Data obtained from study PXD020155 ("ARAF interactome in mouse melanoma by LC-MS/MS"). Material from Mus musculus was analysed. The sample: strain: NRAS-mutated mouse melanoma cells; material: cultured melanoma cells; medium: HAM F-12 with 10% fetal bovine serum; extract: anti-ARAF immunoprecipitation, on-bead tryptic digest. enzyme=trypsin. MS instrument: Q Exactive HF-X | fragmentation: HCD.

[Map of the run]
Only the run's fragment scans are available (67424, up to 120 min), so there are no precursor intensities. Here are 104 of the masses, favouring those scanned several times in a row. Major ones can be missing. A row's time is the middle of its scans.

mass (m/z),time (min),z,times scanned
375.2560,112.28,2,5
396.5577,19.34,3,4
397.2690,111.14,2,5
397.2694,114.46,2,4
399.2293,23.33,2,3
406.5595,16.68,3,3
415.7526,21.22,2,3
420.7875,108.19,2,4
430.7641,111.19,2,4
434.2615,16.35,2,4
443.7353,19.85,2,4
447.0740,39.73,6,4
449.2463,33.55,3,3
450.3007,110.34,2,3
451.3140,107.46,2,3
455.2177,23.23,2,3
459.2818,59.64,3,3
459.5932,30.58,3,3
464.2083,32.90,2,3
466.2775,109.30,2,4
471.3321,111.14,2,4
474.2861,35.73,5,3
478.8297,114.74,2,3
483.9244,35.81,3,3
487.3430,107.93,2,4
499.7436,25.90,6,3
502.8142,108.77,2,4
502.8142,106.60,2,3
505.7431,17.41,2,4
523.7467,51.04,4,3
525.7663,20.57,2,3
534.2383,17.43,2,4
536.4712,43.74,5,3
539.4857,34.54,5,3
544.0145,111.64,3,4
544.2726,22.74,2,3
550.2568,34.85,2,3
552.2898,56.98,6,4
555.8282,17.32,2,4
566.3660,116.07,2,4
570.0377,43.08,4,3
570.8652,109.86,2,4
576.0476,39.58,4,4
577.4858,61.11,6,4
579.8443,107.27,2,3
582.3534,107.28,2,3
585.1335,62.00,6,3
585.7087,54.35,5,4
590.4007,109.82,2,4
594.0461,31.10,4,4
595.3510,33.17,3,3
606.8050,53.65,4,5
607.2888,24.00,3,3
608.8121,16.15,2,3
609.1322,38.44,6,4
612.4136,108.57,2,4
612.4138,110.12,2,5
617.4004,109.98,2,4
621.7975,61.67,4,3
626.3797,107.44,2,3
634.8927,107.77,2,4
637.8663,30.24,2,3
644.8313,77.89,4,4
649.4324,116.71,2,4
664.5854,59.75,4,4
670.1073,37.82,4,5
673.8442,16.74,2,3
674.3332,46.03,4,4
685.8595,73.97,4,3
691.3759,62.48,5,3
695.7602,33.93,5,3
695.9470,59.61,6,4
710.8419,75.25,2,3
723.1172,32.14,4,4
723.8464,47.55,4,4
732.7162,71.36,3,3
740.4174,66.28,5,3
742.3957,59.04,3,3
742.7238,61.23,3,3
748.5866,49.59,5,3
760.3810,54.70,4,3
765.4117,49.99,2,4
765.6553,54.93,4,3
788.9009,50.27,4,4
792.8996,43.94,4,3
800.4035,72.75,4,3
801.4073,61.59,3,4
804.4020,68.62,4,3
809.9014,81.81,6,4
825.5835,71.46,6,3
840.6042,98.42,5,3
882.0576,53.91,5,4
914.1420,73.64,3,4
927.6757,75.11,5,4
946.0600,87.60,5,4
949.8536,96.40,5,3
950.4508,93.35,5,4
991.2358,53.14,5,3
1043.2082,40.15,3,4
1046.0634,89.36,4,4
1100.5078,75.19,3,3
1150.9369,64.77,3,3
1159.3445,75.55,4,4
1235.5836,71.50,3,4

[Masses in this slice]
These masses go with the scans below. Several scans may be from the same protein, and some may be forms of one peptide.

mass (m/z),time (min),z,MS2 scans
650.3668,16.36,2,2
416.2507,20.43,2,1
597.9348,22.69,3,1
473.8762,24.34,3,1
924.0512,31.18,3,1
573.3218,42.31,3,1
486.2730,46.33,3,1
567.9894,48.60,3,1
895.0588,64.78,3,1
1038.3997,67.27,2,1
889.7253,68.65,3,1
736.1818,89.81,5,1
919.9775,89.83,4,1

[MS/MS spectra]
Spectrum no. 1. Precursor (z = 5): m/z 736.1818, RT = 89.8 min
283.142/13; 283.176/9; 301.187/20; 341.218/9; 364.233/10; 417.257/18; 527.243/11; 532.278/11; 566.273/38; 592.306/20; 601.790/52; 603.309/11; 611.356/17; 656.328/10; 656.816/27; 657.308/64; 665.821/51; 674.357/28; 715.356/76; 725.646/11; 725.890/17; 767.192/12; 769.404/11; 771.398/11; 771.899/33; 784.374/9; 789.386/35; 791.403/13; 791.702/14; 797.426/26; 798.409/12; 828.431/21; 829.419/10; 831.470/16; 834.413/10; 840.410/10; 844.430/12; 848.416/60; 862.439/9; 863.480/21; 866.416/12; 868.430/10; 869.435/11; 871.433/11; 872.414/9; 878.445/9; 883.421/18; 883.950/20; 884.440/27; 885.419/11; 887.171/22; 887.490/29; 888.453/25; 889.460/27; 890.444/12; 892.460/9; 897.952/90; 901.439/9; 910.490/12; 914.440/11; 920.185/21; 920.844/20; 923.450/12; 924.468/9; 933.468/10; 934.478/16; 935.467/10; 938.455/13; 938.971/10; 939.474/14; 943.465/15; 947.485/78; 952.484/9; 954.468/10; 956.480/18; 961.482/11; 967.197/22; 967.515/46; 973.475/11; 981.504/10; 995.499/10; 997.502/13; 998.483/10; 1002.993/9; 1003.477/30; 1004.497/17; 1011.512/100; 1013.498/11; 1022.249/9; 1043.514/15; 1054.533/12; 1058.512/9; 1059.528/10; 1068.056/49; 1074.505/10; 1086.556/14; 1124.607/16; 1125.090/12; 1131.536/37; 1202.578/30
Interpreted peaks: y3 417.26, y4 532.28, y6 674.36, y7 789.39, y8 888.45, y9 1003.48, y10 1074.51, y11 1131.54, y11²⁺ 566.27, y12 1202.58, y12²⁺ 601.79, y13²⁺ 665.82, y14²⁺ 715.36, y15²⁺ 771.90, y16²⁺ 828.43, y17²⁺ 892.46, b6 611.36, b7 797.43, b16²⁺ 848.42, b17²⁺ 897.95, b18²⁺ 947.49, b19²⁺ 1011.51, b20²⁺ 1068.06, b21²⁺ 1124.61, y8-NH3 871.43, y13-H2O²⁺ 656.82, y13-NH3²⁺ 657.31, y17-NH3²⁺ 883.95, b3-NH3 283.14, b18-NH3²⁺ 938.97, b19-NH3²⁺ 1002.99, b20-NH3²⁺ 1059.53, int. VQL 341.22, y8+i 889.46, b18-NH3²⁺+i 939.47
What it could be:
  KGNTPLWLASNGGHFDVVQLLVQAGADVDAADNRK: 99%

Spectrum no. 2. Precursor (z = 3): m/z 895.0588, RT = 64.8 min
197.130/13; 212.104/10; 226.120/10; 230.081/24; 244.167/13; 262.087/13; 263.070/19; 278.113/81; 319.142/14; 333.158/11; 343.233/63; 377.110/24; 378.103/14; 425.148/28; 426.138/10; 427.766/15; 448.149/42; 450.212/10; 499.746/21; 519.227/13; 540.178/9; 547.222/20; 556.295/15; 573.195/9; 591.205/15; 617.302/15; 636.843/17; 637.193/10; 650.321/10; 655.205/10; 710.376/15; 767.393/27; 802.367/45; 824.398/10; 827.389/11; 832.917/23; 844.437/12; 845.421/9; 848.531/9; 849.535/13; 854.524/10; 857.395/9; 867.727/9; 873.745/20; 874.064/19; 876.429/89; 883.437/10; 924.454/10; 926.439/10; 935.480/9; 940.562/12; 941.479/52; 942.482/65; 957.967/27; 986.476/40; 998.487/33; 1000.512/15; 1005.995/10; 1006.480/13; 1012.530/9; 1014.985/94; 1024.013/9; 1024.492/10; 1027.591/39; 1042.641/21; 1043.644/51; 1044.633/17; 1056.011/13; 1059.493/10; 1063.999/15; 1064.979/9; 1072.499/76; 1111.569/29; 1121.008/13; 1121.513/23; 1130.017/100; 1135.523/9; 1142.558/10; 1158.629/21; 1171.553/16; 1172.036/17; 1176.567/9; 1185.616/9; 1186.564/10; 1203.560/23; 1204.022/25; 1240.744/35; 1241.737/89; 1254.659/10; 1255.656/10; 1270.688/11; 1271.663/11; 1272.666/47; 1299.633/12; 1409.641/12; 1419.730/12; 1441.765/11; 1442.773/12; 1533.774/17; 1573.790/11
Interpreted peaks: y3 343.23, y9 940.56, y10 1027.59, y11 1158.63, y12 1272.67, y12²⁺ 636.84, y13 1419.73, y13²⁺ 710.38, y14 1533.77, y14²⁺ 767.39, y15²⁺ 832.92, y16²⁺ 876.43, y17²⁺ 957.97, y18²⁺ 986.48, y19²⁺ 1014.99, y20²⁺ 1072.50, y21²⁺ 1130.02, b3 278.11, b4 425.15, b5 540.18, b6 655.21, y12-H2O 1254.66, y12-NH3 1255.66, y15-NH3²⁺ 824.40, y19-H2O²⁺ 1006.00, y19-NH3²⁺ 1006.48, y20-NH3²⁺ 1064.00, y21-H2O²⁺ 1121.01, y21-NH3²⁺ 1121.51, b6-CH4SO 591.21, b6-H2O 637.19, int. PV 197.13, int. M[Oxidation]D 263.07
What it could be:
  GGYM[Oxidation]DDGGYSMNFNMSSSRGPLPVK: 99%

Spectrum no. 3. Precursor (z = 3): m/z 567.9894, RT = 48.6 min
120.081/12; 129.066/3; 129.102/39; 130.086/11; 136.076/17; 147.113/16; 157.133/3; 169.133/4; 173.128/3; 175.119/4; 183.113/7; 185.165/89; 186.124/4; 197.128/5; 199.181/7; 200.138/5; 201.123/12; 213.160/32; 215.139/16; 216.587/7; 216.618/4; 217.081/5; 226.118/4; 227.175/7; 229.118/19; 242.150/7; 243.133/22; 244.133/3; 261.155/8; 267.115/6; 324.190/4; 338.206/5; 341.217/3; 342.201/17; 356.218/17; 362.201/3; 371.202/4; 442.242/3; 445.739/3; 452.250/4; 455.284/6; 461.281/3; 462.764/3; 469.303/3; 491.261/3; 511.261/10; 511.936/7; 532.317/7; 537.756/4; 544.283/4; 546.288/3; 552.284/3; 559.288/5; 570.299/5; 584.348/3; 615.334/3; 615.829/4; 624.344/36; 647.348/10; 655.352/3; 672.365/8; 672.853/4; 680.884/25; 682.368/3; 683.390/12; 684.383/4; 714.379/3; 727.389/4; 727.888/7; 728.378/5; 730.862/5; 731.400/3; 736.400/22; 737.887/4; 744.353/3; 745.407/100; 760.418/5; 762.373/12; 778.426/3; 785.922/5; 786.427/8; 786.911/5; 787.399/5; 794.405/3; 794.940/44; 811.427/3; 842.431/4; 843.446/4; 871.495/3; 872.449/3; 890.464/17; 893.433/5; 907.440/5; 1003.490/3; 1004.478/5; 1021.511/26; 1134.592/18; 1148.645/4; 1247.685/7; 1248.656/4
Interpreted peaks: y1 147.11, y2 261.16, y3 362.20, y5 647.35, y6 762.37, y7 890.46, y7²⁺ 445.74, y8 1021.51, y8²⁺ 511.26, y9 1134.59, y10 1247.69, y10²⁺ 624.34, y11²⁺ 680.88, y12²⁺ 745.41, y13²⁺ 794.94, b2 213.16, b3 342.20, b4 455.28, b13²⁺ 778.43, y1-H2O 129.10, y1-NH3 130.09, y2-NH3 244.13, y6-H2O 744.35, y7-H2O 872.45, y8-H2O 1003.49, y8-NH3 1004.48, y9-NH3²⁺ 559.29, y10-H2O²⁺ 615.33, y10-NH3²⁺ 615.83, y11-NH3²⁺ 672.37, y12-H2O²⁺ 736.40, y13-NH3²⁺ 786.43, b3-H2O 324.19, a2 185.17, int. IL-CO 199.18, int. VE-CO 201.12, int. EI-CO 215.14, int. IL 227.18, int. VE 229.12, int. EI 243.13, int. EIL-H2O 338.21, int. EIL 356.22, int. EILL 469.30
What it could be:
  IVEILLMKDRETNK: 99%

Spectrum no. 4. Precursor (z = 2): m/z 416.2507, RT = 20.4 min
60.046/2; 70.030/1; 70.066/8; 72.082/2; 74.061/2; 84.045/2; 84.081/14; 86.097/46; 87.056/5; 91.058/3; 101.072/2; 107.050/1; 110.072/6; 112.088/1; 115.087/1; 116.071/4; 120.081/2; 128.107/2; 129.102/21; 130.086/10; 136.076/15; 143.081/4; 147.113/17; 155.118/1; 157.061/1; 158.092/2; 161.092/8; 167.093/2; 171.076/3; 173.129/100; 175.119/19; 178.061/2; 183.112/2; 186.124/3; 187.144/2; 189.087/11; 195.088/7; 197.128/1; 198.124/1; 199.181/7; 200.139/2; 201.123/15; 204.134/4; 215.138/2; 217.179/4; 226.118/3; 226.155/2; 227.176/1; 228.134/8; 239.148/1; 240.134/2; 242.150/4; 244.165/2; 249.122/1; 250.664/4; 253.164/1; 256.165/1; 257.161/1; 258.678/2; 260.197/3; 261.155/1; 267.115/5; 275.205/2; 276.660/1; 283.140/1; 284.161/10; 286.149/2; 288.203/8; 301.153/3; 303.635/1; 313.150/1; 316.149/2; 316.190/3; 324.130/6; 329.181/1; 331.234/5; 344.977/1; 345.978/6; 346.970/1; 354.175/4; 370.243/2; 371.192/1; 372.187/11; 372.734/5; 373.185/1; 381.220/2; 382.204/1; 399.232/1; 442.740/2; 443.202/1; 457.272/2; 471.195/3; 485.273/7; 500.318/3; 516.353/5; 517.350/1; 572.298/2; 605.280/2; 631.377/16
Interpreted peaks: y1 147.11, y2 260.20, y3 331.23, y5 516.35, y5²⁺ 258.68, y6 631.38, y6²⁺ 316.19, y7²⁺ 372.73, b2 201.12, b3 316.15, b6 572.30, y1-H2O 129.10, y1-NH3 130.09, b2-H2O 183.11, a2 173.13, int. GK 186.12, int. KA 200.14, int. GKA 257.16, int. DGK 301.15, int. GKAI 370.24, int. DGKA 372.19, imm S 60.05, imm K-NH3 84.08, imm L/I 86.10
What it could be:
  SLDGKAIK: 98%

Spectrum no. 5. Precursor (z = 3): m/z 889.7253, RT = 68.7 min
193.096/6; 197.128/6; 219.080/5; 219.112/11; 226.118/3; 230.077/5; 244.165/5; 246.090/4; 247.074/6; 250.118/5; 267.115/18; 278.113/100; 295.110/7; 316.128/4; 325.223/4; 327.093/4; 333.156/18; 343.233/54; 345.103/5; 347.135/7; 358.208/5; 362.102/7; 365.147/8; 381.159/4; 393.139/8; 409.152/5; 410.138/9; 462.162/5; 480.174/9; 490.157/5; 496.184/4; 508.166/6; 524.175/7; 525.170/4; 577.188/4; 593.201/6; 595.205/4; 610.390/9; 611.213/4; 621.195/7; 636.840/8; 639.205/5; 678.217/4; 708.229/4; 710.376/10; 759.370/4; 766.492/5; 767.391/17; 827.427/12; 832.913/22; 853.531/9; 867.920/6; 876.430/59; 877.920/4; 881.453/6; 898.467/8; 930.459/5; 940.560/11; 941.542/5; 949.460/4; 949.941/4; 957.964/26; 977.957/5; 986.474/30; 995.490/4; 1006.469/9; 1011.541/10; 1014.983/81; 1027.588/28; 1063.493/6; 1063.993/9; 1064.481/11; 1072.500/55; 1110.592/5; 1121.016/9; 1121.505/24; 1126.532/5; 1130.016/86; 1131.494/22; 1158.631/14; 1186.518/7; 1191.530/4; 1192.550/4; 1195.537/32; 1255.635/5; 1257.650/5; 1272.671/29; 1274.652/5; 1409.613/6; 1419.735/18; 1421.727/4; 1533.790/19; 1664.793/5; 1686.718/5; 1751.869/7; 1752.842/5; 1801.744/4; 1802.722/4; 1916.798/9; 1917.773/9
Relative to scan 2, this peptide measures about 16.00 Da lighter. The peaks in common include that scan's y14²⁺, y15²⁺, y16²⁺, y17²⁺, y18²⁺, y19²⁺, y20²⁺ and y21²⁺. Moved by the same mass: scan 2's b4 to 409.15, b5 to 524.18, b6 to 639.21.
Interpreted peaks: y3 343.23, y6 610.39, y7 766.49, y8 853.53, y9 940.56, y10 1027.59, y11 1158.63, y12 1272.67, y12²⁺ 636.84, y13 1419.74, y13²⁺ 710.38, y14 1533.79, y14²⁺ 767.39, y15²⁺ 832.91, y16 1751.87, y16²⁺ 876.43, y17²⁺ 957.96, y18²⁺ 986.47, y19²⁺ 1014.98, y20²⁺ 1072.50, y21²⁺ 1130.02, y22²⁺ 1195.54, b3 278.11, b4 409.15, b5 524.18, b6 639.21, y3-H2O 325.22, y12-NH3 1255.64, y16-NH3²⁺ 867.92, y17-NH3²⁺ 949.46, y18-NH3²⁺ 977.96, y19-NH3²⁺ 1006.47, y20-H2O²⁺ 1063.49, y20-NH3²⁺ 1063.99, y21-H2O²⁺ 1121.02, y21-NH3²⁺ 1121.51, y22-H2O²⁺ 1186.52, b6-H2O 621.20, b7-H2O 678.22, a3 250.12, a4 381.16, a5 496.18, a6 611.21, int. PV 197.13, int. SM 219.08, int. DGG 230.08, int. MN 246.09, int. MD 247.07, int. YM-CO 267.12, int. YM 295.11, int. DDGG 345.10, int. MDD 362.10, int. GGYS 365.15, int. DGGY 393.14, int. YMD 410.14
What it could be:
  GGYMDDGGYSMNFNMSSSRGPLPVK: 99%

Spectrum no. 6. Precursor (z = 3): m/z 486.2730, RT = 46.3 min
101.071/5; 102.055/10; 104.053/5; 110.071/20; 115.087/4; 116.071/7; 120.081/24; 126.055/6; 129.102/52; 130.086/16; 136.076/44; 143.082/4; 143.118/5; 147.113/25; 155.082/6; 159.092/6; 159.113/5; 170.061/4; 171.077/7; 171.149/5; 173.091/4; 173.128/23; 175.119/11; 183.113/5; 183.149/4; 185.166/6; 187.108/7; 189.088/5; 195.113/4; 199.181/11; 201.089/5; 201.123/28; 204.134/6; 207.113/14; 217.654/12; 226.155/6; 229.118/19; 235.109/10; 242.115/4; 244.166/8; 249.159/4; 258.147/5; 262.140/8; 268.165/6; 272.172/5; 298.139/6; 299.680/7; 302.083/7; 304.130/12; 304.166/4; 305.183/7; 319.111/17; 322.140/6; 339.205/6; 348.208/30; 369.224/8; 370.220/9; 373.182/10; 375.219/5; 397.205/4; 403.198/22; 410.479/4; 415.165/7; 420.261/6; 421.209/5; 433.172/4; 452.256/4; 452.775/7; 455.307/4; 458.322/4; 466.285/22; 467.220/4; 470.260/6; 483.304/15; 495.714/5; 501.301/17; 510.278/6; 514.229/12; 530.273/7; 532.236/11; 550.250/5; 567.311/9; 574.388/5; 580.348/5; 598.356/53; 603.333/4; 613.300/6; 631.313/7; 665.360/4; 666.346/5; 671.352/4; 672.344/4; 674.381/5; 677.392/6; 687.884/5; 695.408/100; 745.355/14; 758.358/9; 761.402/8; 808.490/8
Interpreted peaks: y1 147.11, y4 501.30, y5 598.36, y5²⁺ 299.68, y6 695.41, y6²⁺ 348.21, y7 808.49, b2 229.12, b5 550.25, y1-H2O 129.10, y1-NH3 130.09, y2-H2O 258.15, y5-H2O 580.35, y6-H2O 677.39, y6-H2O²⁺ 339.21, b3-H2O 298.14, b5-H2O 532.24, b6-H2O 631.31, a2 201.12, int. SFS-H2O 304.13, int. SFS 322.14, int. PPPK 420.26, int. SFSV 421.21, imm E 102.06, imm F 120.08
What it could be:
  VESFSVIPPPKEK: 99%

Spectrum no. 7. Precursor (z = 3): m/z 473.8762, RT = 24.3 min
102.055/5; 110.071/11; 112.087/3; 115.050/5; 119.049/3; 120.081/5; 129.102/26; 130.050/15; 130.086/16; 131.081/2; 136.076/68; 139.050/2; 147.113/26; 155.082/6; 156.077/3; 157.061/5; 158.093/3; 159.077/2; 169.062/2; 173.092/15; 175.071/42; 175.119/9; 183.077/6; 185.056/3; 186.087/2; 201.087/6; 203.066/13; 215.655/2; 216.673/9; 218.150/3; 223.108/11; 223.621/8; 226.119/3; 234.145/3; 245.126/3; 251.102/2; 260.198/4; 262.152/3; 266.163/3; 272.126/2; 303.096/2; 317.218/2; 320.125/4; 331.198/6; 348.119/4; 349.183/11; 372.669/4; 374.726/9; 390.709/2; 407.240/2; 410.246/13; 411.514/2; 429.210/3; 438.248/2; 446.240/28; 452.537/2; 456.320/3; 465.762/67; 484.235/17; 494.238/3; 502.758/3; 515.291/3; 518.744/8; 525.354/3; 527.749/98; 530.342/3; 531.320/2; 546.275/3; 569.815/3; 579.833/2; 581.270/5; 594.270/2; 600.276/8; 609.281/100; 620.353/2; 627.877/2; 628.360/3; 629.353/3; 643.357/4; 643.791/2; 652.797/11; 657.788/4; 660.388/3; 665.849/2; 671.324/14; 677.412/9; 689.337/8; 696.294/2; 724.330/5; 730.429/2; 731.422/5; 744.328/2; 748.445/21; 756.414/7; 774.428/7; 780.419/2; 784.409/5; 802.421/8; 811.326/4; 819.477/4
Interpreted peaks: y1 175.12, y2 262.15, y3 349.18, y4 446.24, y4²⁺ 223.62, y6 724.33, y8²⁺ 484.24, y9²⁺ 527.75, y10²⁺ 609.28, y11²⁺ 652.80, b2 203.07, b6 696.29, b7 811.33, y1-NH3 158.09, y2-NH3 245.13, y4-NH3 429.21, y9-H2O²⁺ 518.74, y10-H2O²⁺ 600.28, y11-H2O²⁺ 643.79, b2-H2O 185.06, b3-H2O 348.12, a2 175.07, int. SY-CO 223.11, int. SY 251.10, int. YSSR 494.24, imm R-NH3 112.09, imm Y 136.08
What it could be:
  DSYSSRDYPSSR: 99%
Likely interfering peptide: EAAFRNIK (2+), giving y1 147.11, b2 201.09, y2 260.20, b3 272.13, y4 530.34, y5 677.41, b6 689.34, y6 748.45, b7 802.42

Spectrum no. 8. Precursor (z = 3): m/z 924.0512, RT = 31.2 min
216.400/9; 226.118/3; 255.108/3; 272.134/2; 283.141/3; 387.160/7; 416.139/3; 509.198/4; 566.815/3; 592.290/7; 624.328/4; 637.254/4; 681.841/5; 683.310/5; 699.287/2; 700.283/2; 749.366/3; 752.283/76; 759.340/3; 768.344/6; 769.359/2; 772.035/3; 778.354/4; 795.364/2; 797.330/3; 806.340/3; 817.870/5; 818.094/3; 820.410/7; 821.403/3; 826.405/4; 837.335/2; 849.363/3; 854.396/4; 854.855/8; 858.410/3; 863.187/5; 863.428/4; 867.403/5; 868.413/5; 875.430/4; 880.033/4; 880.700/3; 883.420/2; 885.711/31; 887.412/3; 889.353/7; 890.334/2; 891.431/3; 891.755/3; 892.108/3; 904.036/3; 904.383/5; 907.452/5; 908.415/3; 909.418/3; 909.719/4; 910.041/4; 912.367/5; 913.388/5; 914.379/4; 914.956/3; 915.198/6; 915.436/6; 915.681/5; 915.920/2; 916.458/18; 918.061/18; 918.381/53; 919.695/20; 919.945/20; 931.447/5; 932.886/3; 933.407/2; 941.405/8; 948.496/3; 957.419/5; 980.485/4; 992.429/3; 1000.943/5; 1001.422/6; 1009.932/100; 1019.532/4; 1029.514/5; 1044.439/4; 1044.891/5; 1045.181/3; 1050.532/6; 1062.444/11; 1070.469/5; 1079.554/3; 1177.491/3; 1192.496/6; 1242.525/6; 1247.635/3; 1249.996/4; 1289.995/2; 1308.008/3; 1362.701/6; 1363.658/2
Interpreted peaks: y6 683.31, y9 1062.44, y10 1177.49, y15²⁺ 849.36, y17²⁺ 941.41, y18²⁺ 1009.93, y21²⁺ 1192.50, y22²⁺ 1250.00, y23³⁺ 885.71, b2 272.13, b3 387.16, b5 637.25, b6 752.28, b7 889.35, b14²⁺ 797.33, b15²⁺ 854.86, b18²⁺ 1044.44, y8-H2O 957.42, y17-NH3²⁺ 932.89, y18-H2O²⁺ 1000.94, y18-NH3²⁺ 1001.42, b2-NH3 255.11, b23-NH3²⁺ 1290.00, precursor-H2O³⁺ 918.06, precursor-NH3³⁺ 918.38
What it could be:
  DRDYSDHPSGGSYRDSYESYGNSR: 90%

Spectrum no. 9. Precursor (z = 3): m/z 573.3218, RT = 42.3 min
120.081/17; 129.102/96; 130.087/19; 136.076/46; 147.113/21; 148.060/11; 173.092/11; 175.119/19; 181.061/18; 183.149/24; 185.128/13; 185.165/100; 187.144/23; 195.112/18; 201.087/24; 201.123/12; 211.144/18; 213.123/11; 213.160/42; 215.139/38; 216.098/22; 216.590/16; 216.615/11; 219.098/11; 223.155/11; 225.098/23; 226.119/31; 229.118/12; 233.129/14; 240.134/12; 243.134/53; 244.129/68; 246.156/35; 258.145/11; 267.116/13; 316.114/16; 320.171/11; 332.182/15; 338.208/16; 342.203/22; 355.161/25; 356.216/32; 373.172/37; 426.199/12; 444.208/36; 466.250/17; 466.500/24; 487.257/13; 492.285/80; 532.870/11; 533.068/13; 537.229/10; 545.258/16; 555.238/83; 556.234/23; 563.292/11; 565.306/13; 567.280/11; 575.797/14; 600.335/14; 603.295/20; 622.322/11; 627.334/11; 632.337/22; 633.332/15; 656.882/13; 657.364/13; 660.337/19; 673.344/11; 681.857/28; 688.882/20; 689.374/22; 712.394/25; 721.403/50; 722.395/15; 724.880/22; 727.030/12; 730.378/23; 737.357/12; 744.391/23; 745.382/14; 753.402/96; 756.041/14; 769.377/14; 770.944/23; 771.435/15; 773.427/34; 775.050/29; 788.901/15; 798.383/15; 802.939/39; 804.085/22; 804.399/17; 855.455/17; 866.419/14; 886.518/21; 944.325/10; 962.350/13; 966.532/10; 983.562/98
Compared with scan 3, the neutral mass is about 16.00 Da heavier. The peaks in common include scan 3's b2, b3 and y1. Shifted by that mass, divided by the ion's charge: scan 3's y10²⁺ to 632.34, y11²⁺ to 688.88, y12²⁺ to 753.40, y13²⁺ to 802.94.
Interpreted peaks: y1 147.11, y9²⁺ 575.80, y10²⁺ 632.34, y11²⁺ 688.88, y12²⁺ 753.40, y13²⁺ 802.94, b2 213.16, b3 342.20, y1-H2O 129.10, y1-NH3 130.09, y2-NH3 244.13, y3-NH3²⁺ 173.09, y9-NH3²⁺ 567.28, y11-CH4SO²⁺ 656.88, y12-CH4SO²⁺ 721.40, y12-H2O²⁺ 744.39, a2 185.17, int. EIL-H2O 338.21, int. EIL 356.22
What it could be:
  IVEILLM[Oxidation]KDRETNK: 90%

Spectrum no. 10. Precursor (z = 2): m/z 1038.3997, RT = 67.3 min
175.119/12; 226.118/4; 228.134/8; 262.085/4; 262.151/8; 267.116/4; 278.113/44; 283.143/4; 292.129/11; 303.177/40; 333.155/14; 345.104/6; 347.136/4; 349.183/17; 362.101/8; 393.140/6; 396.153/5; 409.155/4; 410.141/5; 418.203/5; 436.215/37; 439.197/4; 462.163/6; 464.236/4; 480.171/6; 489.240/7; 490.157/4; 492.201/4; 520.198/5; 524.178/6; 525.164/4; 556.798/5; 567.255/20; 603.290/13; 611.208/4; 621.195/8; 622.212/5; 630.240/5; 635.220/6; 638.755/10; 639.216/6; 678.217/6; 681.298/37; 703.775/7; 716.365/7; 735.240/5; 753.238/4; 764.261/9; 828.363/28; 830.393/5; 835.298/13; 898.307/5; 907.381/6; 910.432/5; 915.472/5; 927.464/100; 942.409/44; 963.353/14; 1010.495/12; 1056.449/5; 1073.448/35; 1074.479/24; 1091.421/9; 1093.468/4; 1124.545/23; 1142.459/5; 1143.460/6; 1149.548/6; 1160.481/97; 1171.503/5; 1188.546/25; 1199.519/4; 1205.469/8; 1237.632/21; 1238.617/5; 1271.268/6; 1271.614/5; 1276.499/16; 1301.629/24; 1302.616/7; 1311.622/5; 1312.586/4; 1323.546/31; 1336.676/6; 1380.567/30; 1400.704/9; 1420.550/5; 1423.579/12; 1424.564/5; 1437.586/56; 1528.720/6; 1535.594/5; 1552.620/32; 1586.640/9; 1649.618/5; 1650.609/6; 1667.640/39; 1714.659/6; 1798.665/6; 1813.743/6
Relative to scan 5, the neutral mass is about 591.37 Da lighter. The peaks in common include scan 5's b3, b4 and b5. Moved by the same mass: scan 5's y7 to 175.12 (y1 here), y9 to 349.18 (y3 here), y10 to 436.22 (y4 here), y11 to 567.26 (y5 here), y12 to 681.30 (y6 here).
Interpreted peaks: y1 175.12, y2 262.15, y3 349.18, y4 436.22, y5 567.26, y6 681.30, y7 828.36, y8 942.41, y9 1073.45, y10 1160.48, y11 1323.55, y12 1380.57, y13 1437.59, y14 1552.62, y15 1667.64, b3 278.11, b4 409.16, b5 524.18, y4-H2O 418.20, y10-NH3 1143.46, y13-NH3 1420.55, y14-NH3 1535.59, y15-H2O 1649.62, y15-NH3 1650.61, b6-H2O 621.20, b7-H2O 678.22, b8-H2O 735.24, b9-H2O 898.31, int. DDGG 345.10, int. MDD 362.10, int. DGGY 393.14, int. YMD 410.14, int. YMDD 525.16
What it could be:
  GGYMDDGGYSMNFNMSSSR: 99%

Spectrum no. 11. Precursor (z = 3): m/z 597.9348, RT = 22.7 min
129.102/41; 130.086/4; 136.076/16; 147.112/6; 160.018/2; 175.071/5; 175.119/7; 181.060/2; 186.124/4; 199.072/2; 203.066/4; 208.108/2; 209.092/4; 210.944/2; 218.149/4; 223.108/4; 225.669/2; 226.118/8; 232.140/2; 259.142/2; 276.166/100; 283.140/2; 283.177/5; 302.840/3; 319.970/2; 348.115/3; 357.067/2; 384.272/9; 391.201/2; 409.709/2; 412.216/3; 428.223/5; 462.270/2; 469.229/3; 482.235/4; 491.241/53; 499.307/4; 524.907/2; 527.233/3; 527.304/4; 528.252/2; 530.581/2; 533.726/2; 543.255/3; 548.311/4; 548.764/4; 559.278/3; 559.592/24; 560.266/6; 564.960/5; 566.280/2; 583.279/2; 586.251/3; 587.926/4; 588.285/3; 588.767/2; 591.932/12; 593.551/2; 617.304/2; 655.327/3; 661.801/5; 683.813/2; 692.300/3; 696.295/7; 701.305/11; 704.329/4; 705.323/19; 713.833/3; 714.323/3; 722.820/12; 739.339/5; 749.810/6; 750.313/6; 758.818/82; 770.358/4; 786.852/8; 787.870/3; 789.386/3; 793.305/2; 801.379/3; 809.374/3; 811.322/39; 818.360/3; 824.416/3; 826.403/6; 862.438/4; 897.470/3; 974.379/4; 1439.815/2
Relative to scan 7, the neutral mass is about 372.18 Da heavier. Shared peaks include scan 7's b2, b6, b7 and y1. Moved by the same mass, divided by the ion's charge: scan 7's y4²⁺ to 409.71 (y7²⁺ here), y9²⁺ to 713.83 (y12²⁺ here).
Interpreted peaks: y1 175.12, y2 276.17, y7²⁺ 409.71, y8²⁺ 491.24, y12²⁺ 713.83, y13³⁺ 530.58, y14³⁺ 559.59, b2 203.07, b6 696.30, b7 811.32, b8 974.38, b12²⁺ 701.31, b13²⁺ 758.82, y2-NH3 259.14, y5-NH3 617.30, y6-NH3 704.33, y7-NH3 801.38, y8-H2O²⁺ 482.24, y11-NH3²⁺ 661.80, y12-NH3²⁺ 705.32, y13-NH3²⁺ 786.85, b3-H2O 348.12, b7-H2O 793.31, b12-H2O²⁺ 692.30, b13-H2O²⁺ 749.81, a2 175.07, precursor-H2O³⁺ 591.93, int. PSSR 428.22, int. PSSRD 543.26, imm Y 136.08, b13-H2O²⁺+i 750.31
What it could be:
  DSYSSRDYPSSRDTR: 99%

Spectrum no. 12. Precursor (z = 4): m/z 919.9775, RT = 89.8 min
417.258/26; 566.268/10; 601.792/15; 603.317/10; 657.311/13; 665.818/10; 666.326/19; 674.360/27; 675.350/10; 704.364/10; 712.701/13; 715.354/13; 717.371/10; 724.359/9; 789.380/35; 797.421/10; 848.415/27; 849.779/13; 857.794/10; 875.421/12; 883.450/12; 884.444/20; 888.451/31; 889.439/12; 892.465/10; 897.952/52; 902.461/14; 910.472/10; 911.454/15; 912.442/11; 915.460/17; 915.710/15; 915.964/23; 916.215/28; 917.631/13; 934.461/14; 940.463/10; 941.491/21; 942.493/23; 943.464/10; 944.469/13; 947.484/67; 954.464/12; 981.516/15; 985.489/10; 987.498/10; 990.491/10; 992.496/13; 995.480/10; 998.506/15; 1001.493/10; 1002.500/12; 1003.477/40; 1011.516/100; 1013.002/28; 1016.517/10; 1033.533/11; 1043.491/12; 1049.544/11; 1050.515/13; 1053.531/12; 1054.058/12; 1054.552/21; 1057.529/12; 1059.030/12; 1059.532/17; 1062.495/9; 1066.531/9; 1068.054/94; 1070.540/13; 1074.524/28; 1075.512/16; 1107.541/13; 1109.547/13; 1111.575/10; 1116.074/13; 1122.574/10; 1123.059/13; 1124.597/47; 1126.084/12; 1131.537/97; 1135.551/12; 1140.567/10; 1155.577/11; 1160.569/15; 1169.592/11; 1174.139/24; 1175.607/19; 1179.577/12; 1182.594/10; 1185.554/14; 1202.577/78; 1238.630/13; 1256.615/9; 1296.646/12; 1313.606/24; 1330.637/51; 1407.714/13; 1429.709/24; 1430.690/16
The same neutral mass as scan 1, in a different charge state and at about the same time. Recurring here: scan 1's y10, y11, y11²⁺, y12, y12²⁺, y13²⁺, y14²⁺ and y17²⁺.
Interpreted peaks: y3 417.26, y5 603.32, y6 674.36, y7 789.38, y8 888.45, y9 1003.48, y10 1074.52, y11 1131.54, y11²⁺ 566.27, y12 1202.58, y12²⁺ 601.79, y13 1330.64, y13²⁺ 665.82, y14 1429.71, y14²⁺ 715.35, y17²⁺ 892.47, y21²⁺ 1122.57, b7 797.42, b13 1296.65, b14²⁺ 717.37, b16²⁺ 848.42, b17²⁺ 897.95, b18²⁺ 947.48, b19²⁺ 1011.52, b20²⁺ 1068.05, b21²⁺ 1124.60, b22²⁺ 1174.14, y9-H2O 985.49, y12-NH3 1185.55, y13-NH3 1313.61, y13-NH3²⁺ 657.31, y17-H2O²⁺ 883.45, y22-NH3²⁺ 1182.59, b17-NH3²⁺ 889.44, b19-H2O²⁺ 1002.50, b20-H2O²⁺ 1059.03, b20-NH3²⁺ 1059.53, b21-NH3²⁺ 1116.07, precursor-H2O⁴⁺ 915.46, precursor-NH3⁴⁺ 915.71, precursor-NH3⁴⁺+i 915.96, precursor-NH3⁴⁺+2i 916.22
What it could be:
  KGNTPLWLASNGGHFDVVQLLVQAGADVDAADNRK: 99%

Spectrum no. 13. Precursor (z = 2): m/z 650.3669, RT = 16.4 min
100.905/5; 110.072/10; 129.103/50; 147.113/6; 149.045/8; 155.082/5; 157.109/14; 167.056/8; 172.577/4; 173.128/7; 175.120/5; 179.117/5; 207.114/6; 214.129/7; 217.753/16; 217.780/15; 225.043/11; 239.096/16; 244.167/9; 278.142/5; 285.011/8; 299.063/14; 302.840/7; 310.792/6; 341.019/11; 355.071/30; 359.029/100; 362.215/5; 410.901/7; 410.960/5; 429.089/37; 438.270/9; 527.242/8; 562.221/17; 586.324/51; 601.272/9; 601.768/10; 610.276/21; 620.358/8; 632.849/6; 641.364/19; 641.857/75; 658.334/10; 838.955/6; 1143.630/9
Interpreted peaks: y1 147.11, y2 244.17, y4 438.27, y12 1143.63, b2 214.13, y1-H2O 129.10, precursor-H2O²⁺ 641.36, precursor-NH3²⁺ 641.86
What it could be:
  RGPPPRSGGPPPK: 90%

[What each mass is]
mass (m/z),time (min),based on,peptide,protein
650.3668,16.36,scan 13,RGPPPRSGGPPPK,Rbmxl1 (or a close relative)
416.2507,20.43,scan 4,SLDGKAIK,Rbmxl1 (or a close relative)
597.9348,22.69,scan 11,DSYSSRDYPSSRDTR,Rbmxl1
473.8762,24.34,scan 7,DSYSSRDYPSSR,Rbmxl1
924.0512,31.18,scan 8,DRDYSDHPSGGSYRDSYESYGNSR,Rbmxl1 (or a close relative)
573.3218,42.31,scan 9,IVEILLM[Oxidation]KDRETNK,Rbmxl1
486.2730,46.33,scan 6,VESFSVIPPPKEK,Ankhd1
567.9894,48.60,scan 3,IVEILLMKDRETNK,Rbmxl1
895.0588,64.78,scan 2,GGYM[Oxidation]DDGGYSMNFNMSSSRGPLPVK,Rbmxl1
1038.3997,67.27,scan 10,GGYMDDGGYSMNFNMSSSR,Rbmxl1
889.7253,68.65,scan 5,GGYMDDGGYSMNFNMSSSRGPLPVK,Rbmxl1
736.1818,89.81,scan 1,KGNTPLWLASNGGHFDVVQLLVQAGADVDAADNRK,Ankhd1
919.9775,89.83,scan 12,KGNTPLWLASNGGHFDVVQLLVQAGADVDAADNRK,Ankhd1

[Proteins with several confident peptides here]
- Scans 1, 6 and 12: 2 peptides of Ankyrin repeat and KH domain containing 1 (Ankhd1, E9PUR0). These scans cover residues 1327-1361 and 2016-2028 of its 2548 residues.
- Scans 2, 3, 4, 5, 7, 8, 9, 10, 11 and 13: 8 peptides of RNA binding motif protein, X-linked-like-1 (Rbmxl1, Q91VM5). These scans cover residues 34-47, 73-80, 123-160, 215-229 and 266-289 of its 388 residues. 3 of the peptides could also come from a close relative.